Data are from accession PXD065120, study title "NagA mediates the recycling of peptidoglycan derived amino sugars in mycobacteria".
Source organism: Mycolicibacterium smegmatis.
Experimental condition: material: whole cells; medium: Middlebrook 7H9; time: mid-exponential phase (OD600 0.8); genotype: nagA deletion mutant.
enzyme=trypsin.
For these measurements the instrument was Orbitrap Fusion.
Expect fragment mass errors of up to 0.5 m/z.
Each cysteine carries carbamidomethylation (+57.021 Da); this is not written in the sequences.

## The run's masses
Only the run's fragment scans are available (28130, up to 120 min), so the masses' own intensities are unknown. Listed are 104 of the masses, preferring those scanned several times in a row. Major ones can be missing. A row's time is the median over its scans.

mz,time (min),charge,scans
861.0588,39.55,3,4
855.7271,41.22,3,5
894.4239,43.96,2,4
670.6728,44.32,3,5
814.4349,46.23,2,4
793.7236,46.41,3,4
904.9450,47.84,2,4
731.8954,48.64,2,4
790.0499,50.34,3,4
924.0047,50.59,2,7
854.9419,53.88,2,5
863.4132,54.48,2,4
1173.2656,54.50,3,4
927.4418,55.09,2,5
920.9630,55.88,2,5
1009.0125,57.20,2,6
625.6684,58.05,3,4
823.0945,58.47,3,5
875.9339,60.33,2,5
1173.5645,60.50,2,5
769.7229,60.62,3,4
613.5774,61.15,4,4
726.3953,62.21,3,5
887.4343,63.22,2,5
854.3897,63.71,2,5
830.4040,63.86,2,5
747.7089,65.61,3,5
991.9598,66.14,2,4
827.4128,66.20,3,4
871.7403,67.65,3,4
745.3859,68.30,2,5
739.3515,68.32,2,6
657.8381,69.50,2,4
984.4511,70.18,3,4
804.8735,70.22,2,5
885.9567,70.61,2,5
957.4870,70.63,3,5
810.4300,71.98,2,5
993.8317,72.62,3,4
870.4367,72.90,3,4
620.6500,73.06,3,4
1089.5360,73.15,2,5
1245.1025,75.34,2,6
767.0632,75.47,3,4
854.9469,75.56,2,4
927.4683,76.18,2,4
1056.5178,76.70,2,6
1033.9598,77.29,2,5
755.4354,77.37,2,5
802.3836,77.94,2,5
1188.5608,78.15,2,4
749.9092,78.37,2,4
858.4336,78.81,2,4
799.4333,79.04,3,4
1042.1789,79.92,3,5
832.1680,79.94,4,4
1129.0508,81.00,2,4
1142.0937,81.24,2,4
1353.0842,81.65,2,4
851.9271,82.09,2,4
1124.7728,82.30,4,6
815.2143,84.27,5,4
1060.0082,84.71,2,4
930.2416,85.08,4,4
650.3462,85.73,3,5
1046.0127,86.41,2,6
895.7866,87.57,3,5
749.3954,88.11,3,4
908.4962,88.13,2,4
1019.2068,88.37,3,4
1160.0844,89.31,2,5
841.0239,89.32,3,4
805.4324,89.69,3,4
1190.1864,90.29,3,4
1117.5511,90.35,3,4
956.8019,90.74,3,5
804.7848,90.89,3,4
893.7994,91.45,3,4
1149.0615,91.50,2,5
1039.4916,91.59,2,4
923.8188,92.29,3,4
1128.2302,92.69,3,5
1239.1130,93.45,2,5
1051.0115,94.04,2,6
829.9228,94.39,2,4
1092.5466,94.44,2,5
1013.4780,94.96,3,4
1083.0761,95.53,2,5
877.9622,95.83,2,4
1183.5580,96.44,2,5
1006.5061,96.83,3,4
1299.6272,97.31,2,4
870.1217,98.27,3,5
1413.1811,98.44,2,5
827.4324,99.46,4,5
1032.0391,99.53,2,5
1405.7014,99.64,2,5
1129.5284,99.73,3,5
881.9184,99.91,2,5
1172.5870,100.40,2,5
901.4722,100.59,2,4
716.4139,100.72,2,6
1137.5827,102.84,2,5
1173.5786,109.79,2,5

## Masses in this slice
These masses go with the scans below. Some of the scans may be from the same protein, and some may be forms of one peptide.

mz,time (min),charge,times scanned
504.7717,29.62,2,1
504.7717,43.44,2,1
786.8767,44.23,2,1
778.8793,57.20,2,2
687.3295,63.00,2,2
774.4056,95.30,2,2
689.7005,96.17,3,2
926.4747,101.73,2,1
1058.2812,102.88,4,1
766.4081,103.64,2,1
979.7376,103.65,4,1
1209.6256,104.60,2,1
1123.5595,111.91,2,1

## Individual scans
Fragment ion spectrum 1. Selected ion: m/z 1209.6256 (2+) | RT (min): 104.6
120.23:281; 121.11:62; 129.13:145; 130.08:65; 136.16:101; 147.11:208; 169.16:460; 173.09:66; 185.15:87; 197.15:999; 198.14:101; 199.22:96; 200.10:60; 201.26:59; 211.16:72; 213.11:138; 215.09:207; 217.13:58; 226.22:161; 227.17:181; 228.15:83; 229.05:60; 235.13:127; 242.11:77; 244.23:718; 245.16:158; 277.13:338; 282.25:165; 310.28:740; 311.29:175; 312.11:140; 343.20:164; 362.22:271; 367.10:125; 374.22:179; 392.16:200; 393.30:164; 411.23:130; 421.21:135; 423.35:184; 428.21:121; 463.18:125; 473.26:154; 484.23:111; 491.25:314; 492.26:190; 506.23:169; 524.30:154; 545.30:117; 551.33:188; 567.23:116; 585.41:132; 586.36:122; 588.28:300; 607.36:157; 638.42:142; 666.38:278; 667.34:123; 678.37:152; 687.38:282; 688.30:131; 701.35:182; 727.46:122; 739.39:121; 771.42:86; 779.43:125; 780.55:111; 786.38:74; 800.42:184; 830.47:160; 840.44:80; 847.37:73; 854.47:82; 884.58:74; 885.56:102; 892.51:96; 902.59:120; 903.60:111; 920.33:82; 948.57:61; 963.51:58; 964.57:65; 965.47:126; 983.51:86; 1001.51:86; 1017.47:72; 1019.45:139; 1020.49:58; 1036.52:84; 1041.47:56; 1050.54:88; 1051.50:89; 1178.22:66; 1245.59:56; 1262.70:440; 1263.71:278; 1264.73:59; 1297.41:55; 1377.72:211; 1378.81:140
Fragment annotation: 147.11 y1, 244.23 y2, 343.20 y3, 506.23 y4, 607.36 y5, 678.37 y6, 779.43 y7, 892.51 y8, 963.51 y9, 1050.54 y10, 1262.70 y12, 1377.72 y13, 964.57 y18++, 215.09 b2, 362.22 b3, 491.25 b4, 588.28 b5, 687.38 b6, 800.42 b7, 1041.47 b9, 129.13 y1-H2O, 226.22 y2-H2O, 227.17 y2-NH3, 1245.59 y12-NH3, 197.15 b2-H2O, 473.26 b4-H2O, 463.18 a4, 885.56 a8, 120.23 imm(F), 136.16 imm(Y), 688.30 b6 M+1, 1263.71 y12 M+1, 1378.81 y13 M+1
Top candidate: VDFEPVILQDPDSALTATYVPK
Reliability: almost certain, 99%
Source protein: Aldose 1-epimerase subfamily protein (MSMEG_0717, A0QQD7)

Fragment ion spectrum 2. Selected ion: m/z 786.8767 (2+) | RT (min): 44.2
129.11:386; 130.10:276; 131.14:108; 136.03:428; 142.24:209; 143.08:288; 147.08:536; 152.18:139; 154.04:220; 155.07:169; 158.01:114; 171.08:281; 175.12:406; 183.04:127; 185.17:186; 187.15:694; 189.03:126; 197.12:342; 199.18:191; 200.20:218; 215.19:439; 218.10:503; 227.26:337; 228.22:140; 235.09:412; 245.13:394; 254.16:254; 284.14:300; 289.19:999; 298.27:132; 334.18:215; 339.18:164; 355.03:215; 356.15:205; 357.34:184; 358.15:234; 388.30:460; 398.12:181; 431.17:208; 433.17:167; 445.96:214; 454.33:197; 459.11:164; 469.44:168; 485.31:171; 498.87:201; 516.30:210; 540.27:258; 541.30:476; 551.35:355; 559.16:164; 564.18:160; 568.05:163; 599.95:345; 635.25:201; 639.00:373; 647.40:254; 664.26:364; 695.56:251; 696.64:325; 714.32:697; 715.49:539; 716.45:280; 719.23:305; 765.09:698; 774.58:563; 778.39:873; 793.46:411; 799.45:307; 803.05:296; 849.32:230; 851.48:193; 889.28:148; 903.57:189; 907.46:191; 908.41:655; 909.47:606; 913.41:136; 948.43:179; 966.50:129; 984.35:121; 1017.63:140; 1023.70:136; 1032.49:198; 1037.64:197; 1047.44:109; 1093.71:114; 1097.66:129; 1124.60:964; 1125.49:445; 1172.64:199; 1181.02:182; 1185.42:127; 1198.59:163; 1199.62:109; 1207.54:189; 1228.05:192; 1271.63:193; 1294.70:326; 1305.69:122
Fragment annotation: 147.08 y1, 218.10 y2, 289.19 y3, 388.30 y4, 551.35 y5, 664.26 y6, 793.46 y7, 908.41 y8, 1037.64 y9, 1124.60 y10, 1271.63 y11, 215.19 b2, 1185.42 b10, 129.11 y1-H2O, 200.20 y2-H2O, 197.12 b2-H2O, 284.14 b3-H2O, 431.17 b4-H2O, 187.15 a2, 647.40 y6-NH3 or b6-H2O, 136.03 imm(Y), 1125.49 y10 M+1
Top candidate: LTSM[+15.9949]SEDELYVAAK
Reliability: almost certain, 99%
Source protein: Pyridoxal 5'-phosphate synthase subunit PdxS (pdxS, A0QWG8)

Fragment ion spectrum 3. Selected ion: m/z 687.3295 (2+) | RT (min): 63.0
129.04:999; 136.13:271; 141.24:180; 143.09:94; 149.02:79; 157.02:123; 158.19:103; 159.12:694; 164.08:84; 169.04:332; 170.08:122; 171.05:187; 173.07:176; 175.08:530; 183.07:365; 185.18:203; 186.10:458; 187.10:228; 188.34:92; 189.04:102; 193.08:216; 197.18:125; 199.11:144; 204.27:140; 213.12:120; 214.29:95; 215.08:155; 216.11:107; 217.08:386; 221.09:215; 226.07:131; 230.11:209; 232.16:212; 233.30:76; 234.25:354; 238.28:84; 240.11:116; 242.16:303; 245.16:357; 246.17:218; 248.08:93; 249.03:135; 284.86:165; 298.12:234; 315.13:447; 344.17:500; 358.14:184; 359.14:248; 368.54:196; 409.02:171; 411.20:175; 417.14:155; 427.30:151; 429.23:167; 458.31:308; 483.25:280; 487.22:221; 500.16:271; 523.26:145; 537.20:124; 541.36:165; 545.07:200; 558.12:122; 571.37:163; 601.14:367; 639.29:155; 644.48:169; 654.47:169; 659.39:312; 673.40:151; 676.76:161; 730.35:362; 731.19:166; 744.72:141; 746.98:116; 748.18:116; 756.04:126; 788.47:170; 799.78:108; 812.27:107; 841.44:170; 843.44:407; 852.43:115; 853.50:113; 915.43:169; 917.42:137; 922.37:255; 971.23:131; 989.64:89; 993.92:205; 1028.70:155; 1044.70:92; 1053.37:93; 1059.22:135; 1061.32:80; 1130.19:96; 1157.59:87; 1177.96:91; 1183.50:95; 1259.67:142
Fragment annotation: 175.08 y1, 500.16 y4, 601.14 y5, 730.35 y6, 843.44 y7, 1157.59 y9, 217.08 b2, 483.25 y4-NH3, 199.11 b2-H2O, 189.04 a2, 159.12 imm(W), 731.19 y6 M+1
Top candidate: SEWQIETPPMR
Reliability: almost certain, 99%
Source protein: Aldose 1-epimerase subfamily protein (MSMEG_0717, A0QQD7)

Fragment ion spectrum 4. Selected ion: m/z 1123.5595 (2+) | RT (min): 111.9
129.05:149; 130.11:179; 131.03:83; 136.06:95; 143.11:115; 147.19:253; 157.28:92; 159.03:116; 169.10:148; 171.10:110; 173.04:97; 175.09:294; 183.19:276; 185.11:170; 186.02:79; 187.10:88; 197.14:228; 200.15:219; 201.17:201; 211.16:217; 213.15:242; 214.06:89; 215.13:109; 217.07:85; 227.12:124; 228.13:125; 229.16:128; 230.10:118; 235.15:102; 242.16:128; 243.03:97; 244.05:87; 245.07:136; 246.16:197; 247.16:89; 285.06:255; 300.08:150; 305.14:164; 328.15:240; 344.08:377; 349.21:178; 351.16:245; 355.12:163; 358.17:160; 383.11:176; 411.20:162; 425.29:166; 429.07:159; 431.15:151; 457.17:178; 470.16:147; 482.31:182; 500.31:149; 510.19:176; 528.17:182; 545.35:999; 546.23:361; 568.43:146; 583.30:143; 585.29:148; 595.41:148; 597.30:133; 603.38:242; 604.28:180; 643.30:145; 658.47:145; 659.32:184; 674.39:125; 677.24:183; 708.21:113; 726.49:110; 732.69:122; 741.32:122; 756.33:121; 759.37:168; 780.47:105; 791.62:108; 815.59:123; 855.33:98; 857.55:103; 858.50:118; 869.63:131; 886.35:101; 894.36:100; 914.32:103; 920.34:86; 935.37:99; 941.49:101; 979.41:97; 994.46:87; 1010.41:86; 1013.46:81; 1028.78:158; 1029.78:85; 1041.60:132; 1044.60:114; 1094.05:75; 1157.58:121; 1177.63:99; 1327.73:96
Fragment annotation: 147.19 y1, 349.21 y3, 545.35 y5, 658.47 y6, 759.37 y7, 858.50 y8, 1044.60 y10, 1157.58 y11, 1327.73 y13, 431.15 b4, 677.24 b6, 130.11 y1-NH3, 200.15 y2-H2O, 528.17 b5-H2O, 659.32 b6-H2O
Top candidate: MSDPDMIEGIIDAVTIPVMAK
Reliability: almost certain, 98%
Source protein: Pyridoxal 5'-phosphate synthase subunit PdxS (pdxS, A0QWG8)

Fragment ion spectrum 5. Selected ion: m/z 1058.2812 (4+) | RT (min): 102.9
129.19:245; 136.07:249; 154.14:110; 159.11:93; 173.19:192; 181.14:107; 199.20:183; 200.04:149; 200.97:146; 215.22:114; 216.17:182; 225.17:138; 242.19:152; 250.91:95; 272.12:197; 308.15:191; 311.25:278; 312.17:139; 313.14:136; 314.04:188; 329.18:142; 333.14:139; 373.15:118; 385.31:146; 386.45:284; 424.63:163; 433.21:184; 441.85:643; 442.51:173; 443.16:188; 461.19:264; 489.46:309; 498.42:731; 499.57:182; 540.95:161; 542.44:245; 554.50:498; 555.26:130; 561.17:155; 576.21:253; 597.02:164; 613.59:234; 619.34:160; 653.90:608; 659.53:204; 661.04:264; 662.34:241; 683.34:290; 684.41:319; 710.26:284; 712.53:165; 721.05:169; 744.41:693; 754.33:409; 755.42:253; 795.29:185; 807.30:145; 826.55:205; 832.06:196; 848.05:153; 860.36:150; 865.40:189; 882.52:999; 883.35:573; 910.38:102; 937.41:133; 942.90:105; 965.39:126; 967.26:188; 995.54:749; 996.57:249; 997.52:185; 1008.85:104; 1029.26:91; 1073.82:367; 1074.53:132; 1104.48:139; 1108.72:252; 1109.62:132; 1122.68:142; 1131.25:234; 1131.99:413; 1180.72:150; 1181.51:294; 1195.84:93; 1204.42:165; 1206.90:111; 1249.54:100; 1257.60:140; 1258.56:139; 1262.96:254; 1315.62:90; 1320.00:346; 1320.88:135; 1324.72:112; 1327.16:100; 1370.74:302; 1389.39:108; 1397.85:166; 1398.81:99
Fragment annotation: 333.14 y2, 461.19 y3, 576.21 y4, 826.55 y6, 1204.42 y9, 744.41 y12++, 1073.82 y18++, 1131.25 y19++, 1180.72 y20++, 1320.00 y22++, 1397.85 y24++, 308.15 b3, 554.50 b5, 683.34 b6, 754.33 b7, 882.52 b8, 441.85 b8++, 995.54 b9, 498.42 b9++, 1108.72 b10, 662.34 b12++, 865.40 b8-NH3, 136.07 imm(Y), 159.11 imm(W), 755.42 b7 M+1, 883.35 b8 M+1, 996.57 b9 M+1, 1109.62 b10 M+1
Top candidate: IGHFVEAQILQSLGVDYVDESEVLTPADYTNHIDKWK
Reliability: almost certain, 99%
Source protein: Pyridoxal 5'-phosphate synthase subunit PdxS (pdxS, A0QWG8)

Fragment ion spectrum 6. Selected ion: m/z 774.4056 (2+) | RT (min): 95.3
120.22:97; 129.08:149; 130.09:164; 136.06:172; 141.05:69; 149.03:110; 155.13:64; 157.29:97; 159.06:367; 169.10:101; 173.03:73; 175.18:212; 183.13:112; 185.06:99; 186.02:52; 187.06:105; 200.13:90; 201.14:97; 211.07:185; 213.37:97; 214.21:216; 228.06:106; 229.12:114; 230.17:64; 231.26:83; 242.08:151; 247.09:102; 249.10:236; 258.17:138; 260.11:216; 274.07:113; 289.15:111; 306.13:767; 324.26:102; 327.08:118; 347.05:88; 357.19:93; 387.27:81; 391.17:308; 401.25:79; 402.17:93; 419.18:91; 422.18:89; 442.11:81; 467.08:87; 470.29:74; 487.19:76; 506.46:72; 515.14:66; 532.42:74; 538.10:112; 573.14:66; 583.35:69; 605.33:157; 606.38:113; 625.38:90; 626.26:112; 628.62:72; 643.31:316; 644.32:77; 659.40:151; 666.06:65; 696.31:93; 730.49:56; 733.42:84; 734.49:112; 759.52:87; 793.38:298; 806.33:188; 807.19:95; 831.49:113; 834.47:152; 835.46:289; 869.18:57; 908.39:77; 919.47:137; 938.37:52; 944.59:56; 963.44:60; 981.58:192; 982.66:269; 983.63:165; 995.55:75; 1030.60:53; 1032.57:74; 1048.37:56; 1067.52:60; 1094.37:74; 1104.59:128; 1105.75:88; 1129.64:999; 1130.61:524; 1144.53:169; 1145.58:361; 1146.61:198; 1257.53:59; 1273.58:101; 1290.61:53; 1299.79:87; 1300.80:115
Fragment annotation: 175.18 y1, 289.15 y2, 643.31 y5, 806.33 y6, 919.47 y7, 1032.57 y8, 1129.64 y9, 1299.79 y11, 249.10 b2, 306.13 b3, 419.18 b4, 625.38 y5-H2O, 401.25 b4-H2O, 391.17 a4, 136.06 imm(Y), 159.06 imm(W), 644.32 y5 M+1, 807.19 y6 M+1, 1130.61 y9 M+1
Top candidate: TM[+15.9949]GLPILYPWANR
Reliability: almost certain, 99%
Source protein: Aldose 1-epimerase subfamily protein (MSMEG_0717, A0QQD7)

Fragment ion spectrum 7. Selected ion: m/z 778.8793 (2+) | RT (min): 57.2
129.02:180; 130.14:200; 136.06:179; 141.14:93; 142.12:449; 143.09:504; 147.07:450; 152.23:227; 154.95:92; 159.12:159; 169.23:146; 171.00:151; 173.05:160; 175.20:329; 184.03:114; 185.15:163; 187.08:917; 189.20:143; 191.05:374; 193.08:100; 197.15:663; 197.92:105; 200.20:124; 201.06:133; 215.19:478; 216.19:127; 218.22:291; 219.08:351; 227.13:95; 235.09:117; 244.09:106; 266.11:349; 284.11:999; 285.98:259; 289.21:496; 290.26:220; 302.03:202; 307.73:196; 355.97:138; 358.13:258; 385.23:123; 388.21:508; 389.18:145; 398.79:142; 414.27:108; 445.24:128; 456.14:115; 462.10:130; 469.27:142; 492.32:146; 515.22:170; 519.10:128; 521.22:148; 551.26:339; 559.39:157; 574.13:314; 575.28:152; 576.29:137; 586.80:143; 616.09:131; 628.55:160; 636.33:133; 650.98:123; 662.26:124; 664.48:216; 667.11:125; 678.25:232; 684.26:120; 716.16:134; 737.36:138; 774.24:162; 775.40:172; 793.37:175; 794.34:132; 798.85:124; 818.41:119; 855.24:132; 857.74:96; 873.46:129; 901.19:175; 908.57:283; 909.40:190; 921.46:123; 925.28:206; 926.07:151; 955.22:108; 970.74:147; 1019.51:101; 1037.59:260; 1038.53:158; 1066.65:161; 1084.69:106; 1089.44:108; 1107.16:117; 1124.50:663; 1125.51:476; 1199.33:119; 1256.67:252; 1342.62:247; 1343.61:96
Compared with scan 2, the neutral mass is about 15.99 Da lighter. The peaks in common include scan 2's y3, y4, y5, y6, y7, y8, y9 and y10.
Fragment annotation: 147.07 y1, 218.22 y2, 289.21 y3, 388.21 y4, 551.26 y5, 664.48 y6, 793.37 y7, 908.57 y8, 1037.59 y9, 1124.50 y10, 628.55 y11++, 1342.62 y12, 215.19 b2, 302.03 b3, 129.02 y1-H2O, 130.14 y1-NH3, 200.20 y2-H2O, 197.15 b2-H2O, 284.11 b3-H2O, 187.08 a2, 492.32 a5, 136.06 imm(Y), 389.18 y4 M+1, 909.40 y8 M+1, 1038.53 y9 M+1, 1125.51 y10 M+1, 1343.61 y12 M+1
Top candidate: LTSMSEDELYVAAK
Reliability: almost certain, 99%
Source protein: Pyridoxal 5'-phosphate synthase subunit PdxS (pdxS, A0QWG8)

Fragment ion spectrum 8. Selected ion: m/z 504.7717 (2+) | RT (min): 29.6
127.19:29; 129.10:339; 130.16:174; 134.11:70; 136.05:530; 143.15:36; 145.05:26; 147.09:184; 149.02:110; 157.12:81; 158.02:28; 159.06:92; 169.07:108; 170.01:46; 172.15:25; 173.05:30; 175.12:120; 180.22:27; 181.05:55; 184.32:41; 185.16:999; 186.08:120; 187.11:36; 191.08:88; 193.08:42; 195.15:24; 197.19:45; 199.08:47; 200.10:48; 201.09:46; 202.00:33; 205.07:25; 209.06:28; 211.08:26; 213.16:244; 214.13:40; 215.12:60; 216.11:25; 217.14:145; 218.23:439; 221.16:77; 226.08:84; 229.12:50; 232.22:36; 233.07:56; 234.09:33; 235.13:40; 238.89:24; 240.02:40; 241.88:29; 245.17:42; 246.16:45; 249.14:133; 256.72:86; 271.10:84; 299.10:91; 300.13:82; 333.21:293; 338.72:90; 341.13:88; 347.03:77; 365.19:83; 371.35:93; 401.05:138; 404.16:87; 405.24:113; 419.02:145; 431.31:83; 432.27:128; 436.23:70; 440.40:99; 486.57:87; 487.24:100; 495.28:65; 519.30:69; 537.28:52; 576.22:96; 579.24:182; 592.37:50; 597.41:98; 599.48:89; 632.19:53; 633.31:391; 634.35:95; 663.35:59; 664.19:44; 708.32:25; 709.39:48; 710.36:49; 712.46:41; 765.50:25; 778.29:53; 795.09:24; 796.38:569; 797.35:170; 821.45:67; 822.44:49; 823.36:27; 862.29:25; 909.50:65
Fragment annotation: 147.09 y1, 218.23 y2, 709.39 y7, 371.35 b4, 633.31 b6, 862.29 b9, 129.10 y1-H2O, 200.10 y2-H2O, 271.10 y3-H2O, 143.15 a2, 136.05 imm(Y), 634.35 b6 M+1
Top candidate: GLEAYVSAAK
Reliability: highly likely, 90%
Source protein: Aldose 1-epimerase subfamily protein (MSMEG_0717, A0QQD7)

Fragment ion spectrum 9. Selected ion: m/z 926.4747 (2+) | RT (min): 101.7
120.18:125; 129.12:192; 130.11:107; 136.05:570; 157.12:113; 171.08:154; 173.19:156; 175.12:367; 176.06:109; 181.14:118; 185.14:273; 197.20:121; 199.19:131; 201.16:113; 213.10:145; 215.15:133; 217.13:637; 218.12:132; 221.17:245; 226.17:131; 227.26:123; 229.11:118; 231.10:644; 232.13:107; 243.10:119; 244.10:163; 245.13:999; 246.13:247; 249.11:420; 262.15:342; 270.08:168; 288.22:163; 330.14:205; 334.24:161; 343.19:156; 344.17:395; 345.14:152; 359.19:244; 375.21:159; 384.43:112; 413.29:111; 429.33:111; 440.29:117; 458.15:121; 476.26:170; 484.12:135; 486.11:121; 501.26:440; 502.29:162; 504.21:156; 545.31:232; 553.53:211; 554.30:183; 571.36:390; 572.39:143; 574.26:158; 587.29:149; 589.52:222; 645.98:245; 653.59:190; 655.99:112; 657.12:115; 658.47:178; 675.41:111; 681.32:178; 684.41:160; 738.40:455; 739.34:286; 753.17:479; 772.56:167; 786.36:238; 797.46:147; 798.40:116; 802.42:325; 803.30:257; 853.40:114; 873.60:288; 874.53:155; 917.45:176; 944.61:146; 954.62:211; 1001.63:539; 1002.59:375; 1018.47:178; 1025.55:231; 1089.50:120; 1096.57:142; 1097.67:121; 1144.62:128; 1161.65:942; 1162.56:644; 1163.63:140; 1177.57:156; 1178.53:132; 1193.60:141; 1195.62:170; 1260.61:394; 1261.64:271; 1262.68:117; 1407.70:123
Fragment annotation: 175.12 y1, 288.22 y2, 359.19 y3, 545.31 y5, 658.47 y6, 772.56 y7, 873.60 y8, 944.61 y9, 1001.63 y10, 501.26 y10++, 1161.65 y11, 1260.61 y12, 1407.70 y13, 753.17 y14++, 802.42 y15++, 249.11 b2, 157.12 y1-H2O, 1144.62 y11-NH3, 231.10 b2-H2O, 330.14 b3-H2O, 574.26 b5-H2O, 1177.57 b11-NH3, 221.17 a2, 917.45 parent-H2O++, 874.53 y8 M+1, 1002.59 y10 M+1, 1162.56 y11 M+1, 1178.53 b11-NH3 M+1, 1261.64 y12 M+1
Top candidate: FTVPFVCGATNLGEALR
Reliability: almost certain, 99%
Source protein: Pyridoxal 5'-phosphate synthase subunit PdxS (pdxS, A0QWG8)

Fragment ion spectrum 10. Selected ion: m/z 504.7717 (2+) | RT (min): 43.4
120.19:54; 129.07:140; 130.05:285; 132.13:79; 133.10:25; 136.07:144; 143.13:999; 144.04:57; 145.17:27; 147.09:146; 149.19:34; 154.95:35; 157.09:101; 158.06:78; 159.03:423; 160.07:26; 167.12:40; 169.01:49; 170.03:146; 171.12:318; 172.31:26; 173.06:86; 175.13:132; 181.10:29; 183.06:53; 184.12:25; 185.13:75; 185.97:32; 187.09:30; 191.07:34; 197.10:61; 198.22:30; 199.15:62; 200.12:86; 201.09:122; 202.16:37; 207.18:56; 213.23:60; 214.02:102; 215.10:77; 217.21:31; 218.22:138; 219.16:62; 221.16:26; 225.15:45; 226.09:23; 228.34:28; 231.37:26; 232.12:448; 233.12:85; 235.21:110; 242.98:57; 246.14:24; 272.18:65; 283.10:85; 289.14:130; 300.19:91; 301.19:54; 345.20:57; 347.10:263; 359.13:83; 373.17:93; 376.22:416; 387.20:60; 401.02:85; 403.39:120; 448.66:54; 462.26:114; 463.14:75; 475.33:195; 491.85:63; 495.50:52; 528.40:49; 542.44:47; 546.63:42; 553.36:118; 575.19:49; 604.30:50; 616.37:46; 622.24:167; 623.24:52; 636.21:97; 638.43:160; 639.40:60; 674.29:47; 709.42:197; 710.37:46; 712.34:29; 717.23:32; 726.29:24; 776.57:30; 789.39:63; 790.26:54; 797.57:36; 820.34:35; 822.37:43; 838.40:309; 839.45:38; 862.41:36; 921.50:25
Same precursor as scan 8, but 14 min later. Shared peaks include that scan's b9, y1, y2 and y7.
Fragment annotation: 147.09 y1, 218.22 y2, 289.14 y3, 376.22 y4, 475.33 y5, 638.43 y6, 709.42 y7, 838.40 y8, 171.12 b2, 300.19 b3, 862.41 b9, 129.07 y1-H2O, 130.05 y1-NH3, 200.12 y2-H2O, 201.09 y2-NH3, 359.13 y4-NH3, 143.13 a2, 136.07 imm(Y), 639.40 y6 M+1, 710.37 y7 M+1, 839.45 y8 M+1
Top candidate: GLEAYVSAAK
Reliability: almost certain, 99%
Source protein: Aldose 1-epimerase subfamily protein (MSMEG_0717, A0QQD7)

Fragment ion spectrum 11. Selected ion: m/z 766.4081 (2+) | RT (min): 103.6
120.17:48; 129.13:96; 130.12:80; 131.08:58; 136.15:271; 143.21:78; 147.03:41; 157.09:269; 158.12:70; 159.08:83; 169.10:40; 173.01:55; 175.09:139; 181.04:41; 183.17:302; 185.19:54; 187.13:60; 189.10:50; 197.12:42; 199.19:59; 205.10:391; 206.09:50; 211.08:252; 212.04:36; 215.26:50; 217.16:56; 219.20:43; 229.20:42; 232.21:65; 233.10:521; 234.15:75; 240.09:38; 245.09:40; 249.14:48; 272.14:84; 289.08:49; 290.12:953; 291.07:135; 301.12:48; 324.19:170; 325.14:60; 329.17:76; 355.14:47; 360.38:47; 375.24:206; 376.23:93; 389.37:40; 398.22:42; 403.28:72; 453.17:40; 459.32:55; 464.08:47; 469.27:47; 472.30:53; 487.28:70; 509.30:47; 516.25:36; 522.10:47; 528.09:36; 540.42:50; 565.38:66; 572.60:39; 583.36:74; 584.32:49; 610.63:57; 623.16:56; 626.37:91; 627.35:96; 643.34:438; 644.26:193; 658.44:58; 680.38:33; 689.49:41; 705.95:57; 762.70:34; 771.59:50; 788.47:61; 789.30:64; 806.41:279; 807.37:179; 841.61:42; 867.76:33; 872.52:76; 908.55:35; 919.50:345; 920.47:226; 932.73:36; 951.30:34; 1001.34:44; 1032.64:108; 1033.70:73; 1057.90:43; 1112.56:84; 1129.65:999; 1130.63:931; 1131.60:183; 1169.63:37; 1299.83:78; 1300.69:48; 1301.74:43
Against scan 6, this peptide measures about 16.00 Da lighter. Shared peaks include that scan's y1, y2, y5, y6, y7, y8, y9 and y11. Moved by the same mass: that scan's b2 to 233.10, b3 to 290.12, b4 to 403.28.
Fragment annotation: 175.09 y1, 289.08 y2, 643.34 y5, 806.41 y6, 919.50 y7, 1032.64 y8, 1129.65 y9, 1299.83 y11, 233.10 b2, 290.12 b3, 403.28 b4, 157.09 y1-H2O, 626.37 y5-NH3, 1112.56 y9-NH3, 205.10 a2, 375.24 a4, 472.30 a5, 272.14 b3-H2O or y2-NH3, 136.15 imm(Y), 159.08 imm(W), 644.26 y5 M+1, 807.37 y6 M+1, 920.47 y7 M+1, 1033.70 y8 M+1, 1300.69 y11 M+1
Top candidate: TMGLPILYPWANR
Reliability: almost certain, 99%
Source protein: Aldose 1-epimerase subfamily protein (MSMEG_0717, A0QQD7)

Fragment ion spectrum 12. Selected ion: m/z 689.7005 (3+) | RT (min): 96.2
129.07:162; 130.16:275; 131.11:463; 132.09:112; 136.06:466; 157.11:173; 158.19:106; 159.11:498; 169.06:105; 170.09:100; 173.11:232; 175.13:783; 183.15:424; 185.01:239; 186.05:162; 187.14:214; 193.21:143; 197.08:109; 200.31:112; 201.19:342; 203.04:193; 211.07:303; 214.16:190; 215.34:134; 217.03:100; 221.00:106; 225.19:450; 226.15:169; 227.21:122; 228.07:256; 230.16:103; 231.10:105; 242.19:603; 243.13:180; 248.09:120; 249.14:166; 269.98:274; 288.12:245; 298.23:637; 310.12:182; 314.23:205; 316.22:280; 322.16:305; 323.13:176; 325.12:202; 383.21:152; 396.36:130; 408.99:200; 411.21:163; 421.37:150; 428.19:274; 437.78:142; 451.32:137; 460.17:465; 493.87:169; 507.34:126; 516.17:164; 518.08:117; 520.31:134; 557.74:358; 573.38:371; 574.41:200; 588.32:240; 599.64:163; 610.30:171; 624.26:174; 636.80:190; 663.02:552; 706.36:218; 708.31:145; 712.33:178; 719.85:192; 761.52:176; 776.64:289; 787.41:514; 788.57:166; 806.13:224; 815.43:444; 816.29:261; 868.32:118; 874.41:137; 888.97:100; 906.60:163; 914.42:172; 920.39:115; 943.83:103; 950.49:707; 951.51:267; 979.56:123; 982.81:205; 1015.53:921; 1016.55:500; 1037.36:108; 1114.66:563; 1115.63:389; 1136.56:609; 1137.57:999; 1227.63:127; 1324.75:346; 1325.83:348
Fragment annotation: 175.13 y1, 322.16 y2, 451.32 y3, 588.32 y4, 815.43 y6, 914.42 y7, 1015.53 y8, 1114.66 y9, 557.74 y9++, 1227.63 y10, 1324.75 y11, 663.02 y11++, 719.85 y12++, 776.64 y13++, 203.04 b2, 316.22 b3, 516.17 b5, 157.11 y1-H2O, 288.12 a3, 816.29 y6 M+1, 1016.55 y8 M+1, 1115.63 y9 M+1, 1325.83 y11 M+1
Top candidate: DSIAEINPLVTVNLHEFR
Reliability: almost certain, 99%
Source protein: Probable adenylyltransferase/sulfurtransferase MoeZ (MSMEG_1937, A0QTR5)

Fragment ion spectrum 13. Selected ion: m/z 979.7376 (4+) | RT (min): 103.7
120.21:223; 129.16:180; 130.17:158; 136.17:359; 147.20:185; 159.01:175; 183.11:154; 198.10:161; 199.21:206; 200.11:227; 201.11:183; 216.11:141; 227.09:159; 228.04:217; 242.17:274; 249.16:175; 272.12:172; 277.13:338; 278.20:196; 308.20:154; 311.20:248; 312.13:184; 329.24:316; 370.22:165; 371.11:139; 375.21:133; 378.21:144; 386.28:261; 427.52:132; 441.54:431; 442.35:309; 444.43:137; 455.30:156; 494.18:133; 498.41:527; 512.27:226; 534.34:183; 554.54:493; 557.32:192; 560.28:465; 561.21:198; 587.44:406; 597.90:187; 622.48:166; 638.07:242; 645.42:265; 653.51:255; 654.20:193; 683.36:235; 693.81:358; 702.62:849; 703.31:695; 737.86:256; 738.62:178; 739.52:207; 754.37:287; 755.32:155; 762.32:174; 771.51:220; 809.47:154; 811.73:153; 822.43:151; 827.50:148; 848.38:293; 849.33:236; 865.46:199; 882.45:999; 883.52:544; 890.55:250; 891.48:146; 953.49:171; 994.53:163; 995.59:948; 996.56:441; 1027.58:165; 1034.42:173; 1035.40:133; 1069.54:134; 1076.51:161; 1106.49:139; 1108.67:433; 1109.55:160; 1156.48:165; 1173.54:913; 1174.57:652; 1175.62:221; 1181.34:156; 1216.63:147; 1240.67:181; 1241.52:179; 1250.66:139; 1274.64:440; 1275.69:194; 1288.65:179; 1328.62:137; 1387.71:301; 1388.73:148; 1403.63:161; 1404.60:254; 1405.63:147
Compared with scan 5, this peptide measures about 314.17 Da lighter. The peaks in common include that scan's b3, b6, b7, b8, b9, b9++ and b10. Shifted by that mass, divided by the ion's charge: scan 5's y3 to 147.20 (y1 here), y6 to 512.27 (y4 here), y9 to 890.55 (y7 here), y12++ to 587.44 (y10++ here), y24++ to 1240.67 (y22++ here).
Fragment annotation: 147.20 y1, 375.21 y3, 512.27 y4, 890.55 y7, 1076.51 y9, 1173.54 y10, 587.44 y10++, 1274.64 y11, 638.07 y11++, 1387.71 y12, 1240.67 y22++, 1404.60 y25++, 308.20 b3, 455.30 b4, 683.36 b6, 754.37 b7, 882.45 b8, 995.59 b9, 498.41 b9++, 1108.67 b10, 129.16 y1-H2O, 865.46 b8-NH3 or y23+++, 120.21 imm(F), 136.17 imm(Y), 755.32 b7 M+1, 883.52 b8 M+1, 891.48 y7 M+1, 996.56 b9 M+1, 1109.55 b10 M+1, 1174.57 y10 M+1, 1275.69 y11 M+1, 1388.73 y12 M+1
Top candidate: IGHFVEAQILQSLGVDYVDESEVLTPADYTNHIDK
Reliability: almost certain, 99%
Source protein: Pyridoxal 5'-phosphate synthase subunit PdxS (pdxS, A0QWG8)

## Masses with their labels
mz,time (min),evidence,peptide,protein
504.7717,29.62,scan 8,GLEAYVSAAK,Aldose 1-epimerase subfamily protein (A0QQD7)
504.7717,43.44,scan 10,GLEAYVSAAK,Aldose 1-epimerase subfamily protein (A0QQD7)
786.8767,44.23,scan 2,LTSM[+15.9949]SEDELYVAAK,pdxS
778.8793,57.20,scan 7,LTSMSEDELYVAAK,pdxS
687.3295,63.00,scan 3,SEWQIETPPMR,Aldose 1-epimerase subfamily protein (A0QQD7)
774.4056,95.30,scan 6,TM[+15.9949]GLPILYPWANR,Aldose 1-epimerase subfamily protein (A0QQD7)
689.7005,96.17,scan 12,DSIAEINPLVTVNLHEFR,Probable adenylyltransferase/sulfurtransferase MoeZ (A0QTR5)
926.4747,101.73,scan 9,FTVPFVCGATNLGEALR,pdxS
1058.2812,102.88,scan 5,IGHFVEAQILQSLGVDYVDESEVLTPADYTNHIDKWK,pdxS
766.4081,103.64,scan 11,TMGLPILYPWANR,Aldose 1-epimerase subfamily protein (A0QQD7)
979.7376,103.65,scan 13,IGHFVEAQILQSLGVDYVDESEVLTPADYTNHIDK,pdxS
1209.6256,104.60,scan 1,VDFEPVILQDPDSALTATYVPK,Aldose 1-epimerase subfamily protein (A0QQD7)
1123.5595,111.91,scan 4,MSDPDMIEGIIDAVTIPVMAK,pdxS

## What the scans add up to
- Scans 1, 3, 6, 8, 10 and 11: 4 peptides of Aldose 1-epimerase subfamily protein (MSMEG_0717, A0QQD7). These scans cover residues 2-23, 44-66 and 182-192 of its 300 residues.
- Scans 2, 4, 5, 7, 9 and 13: 5 peptides of Pyridoxal 5'-phosphate synthase subunit PdxS (pdxS, A0QWG8). These scans cover residues 70-90, 93-146 and 183-196 of its 303 residues.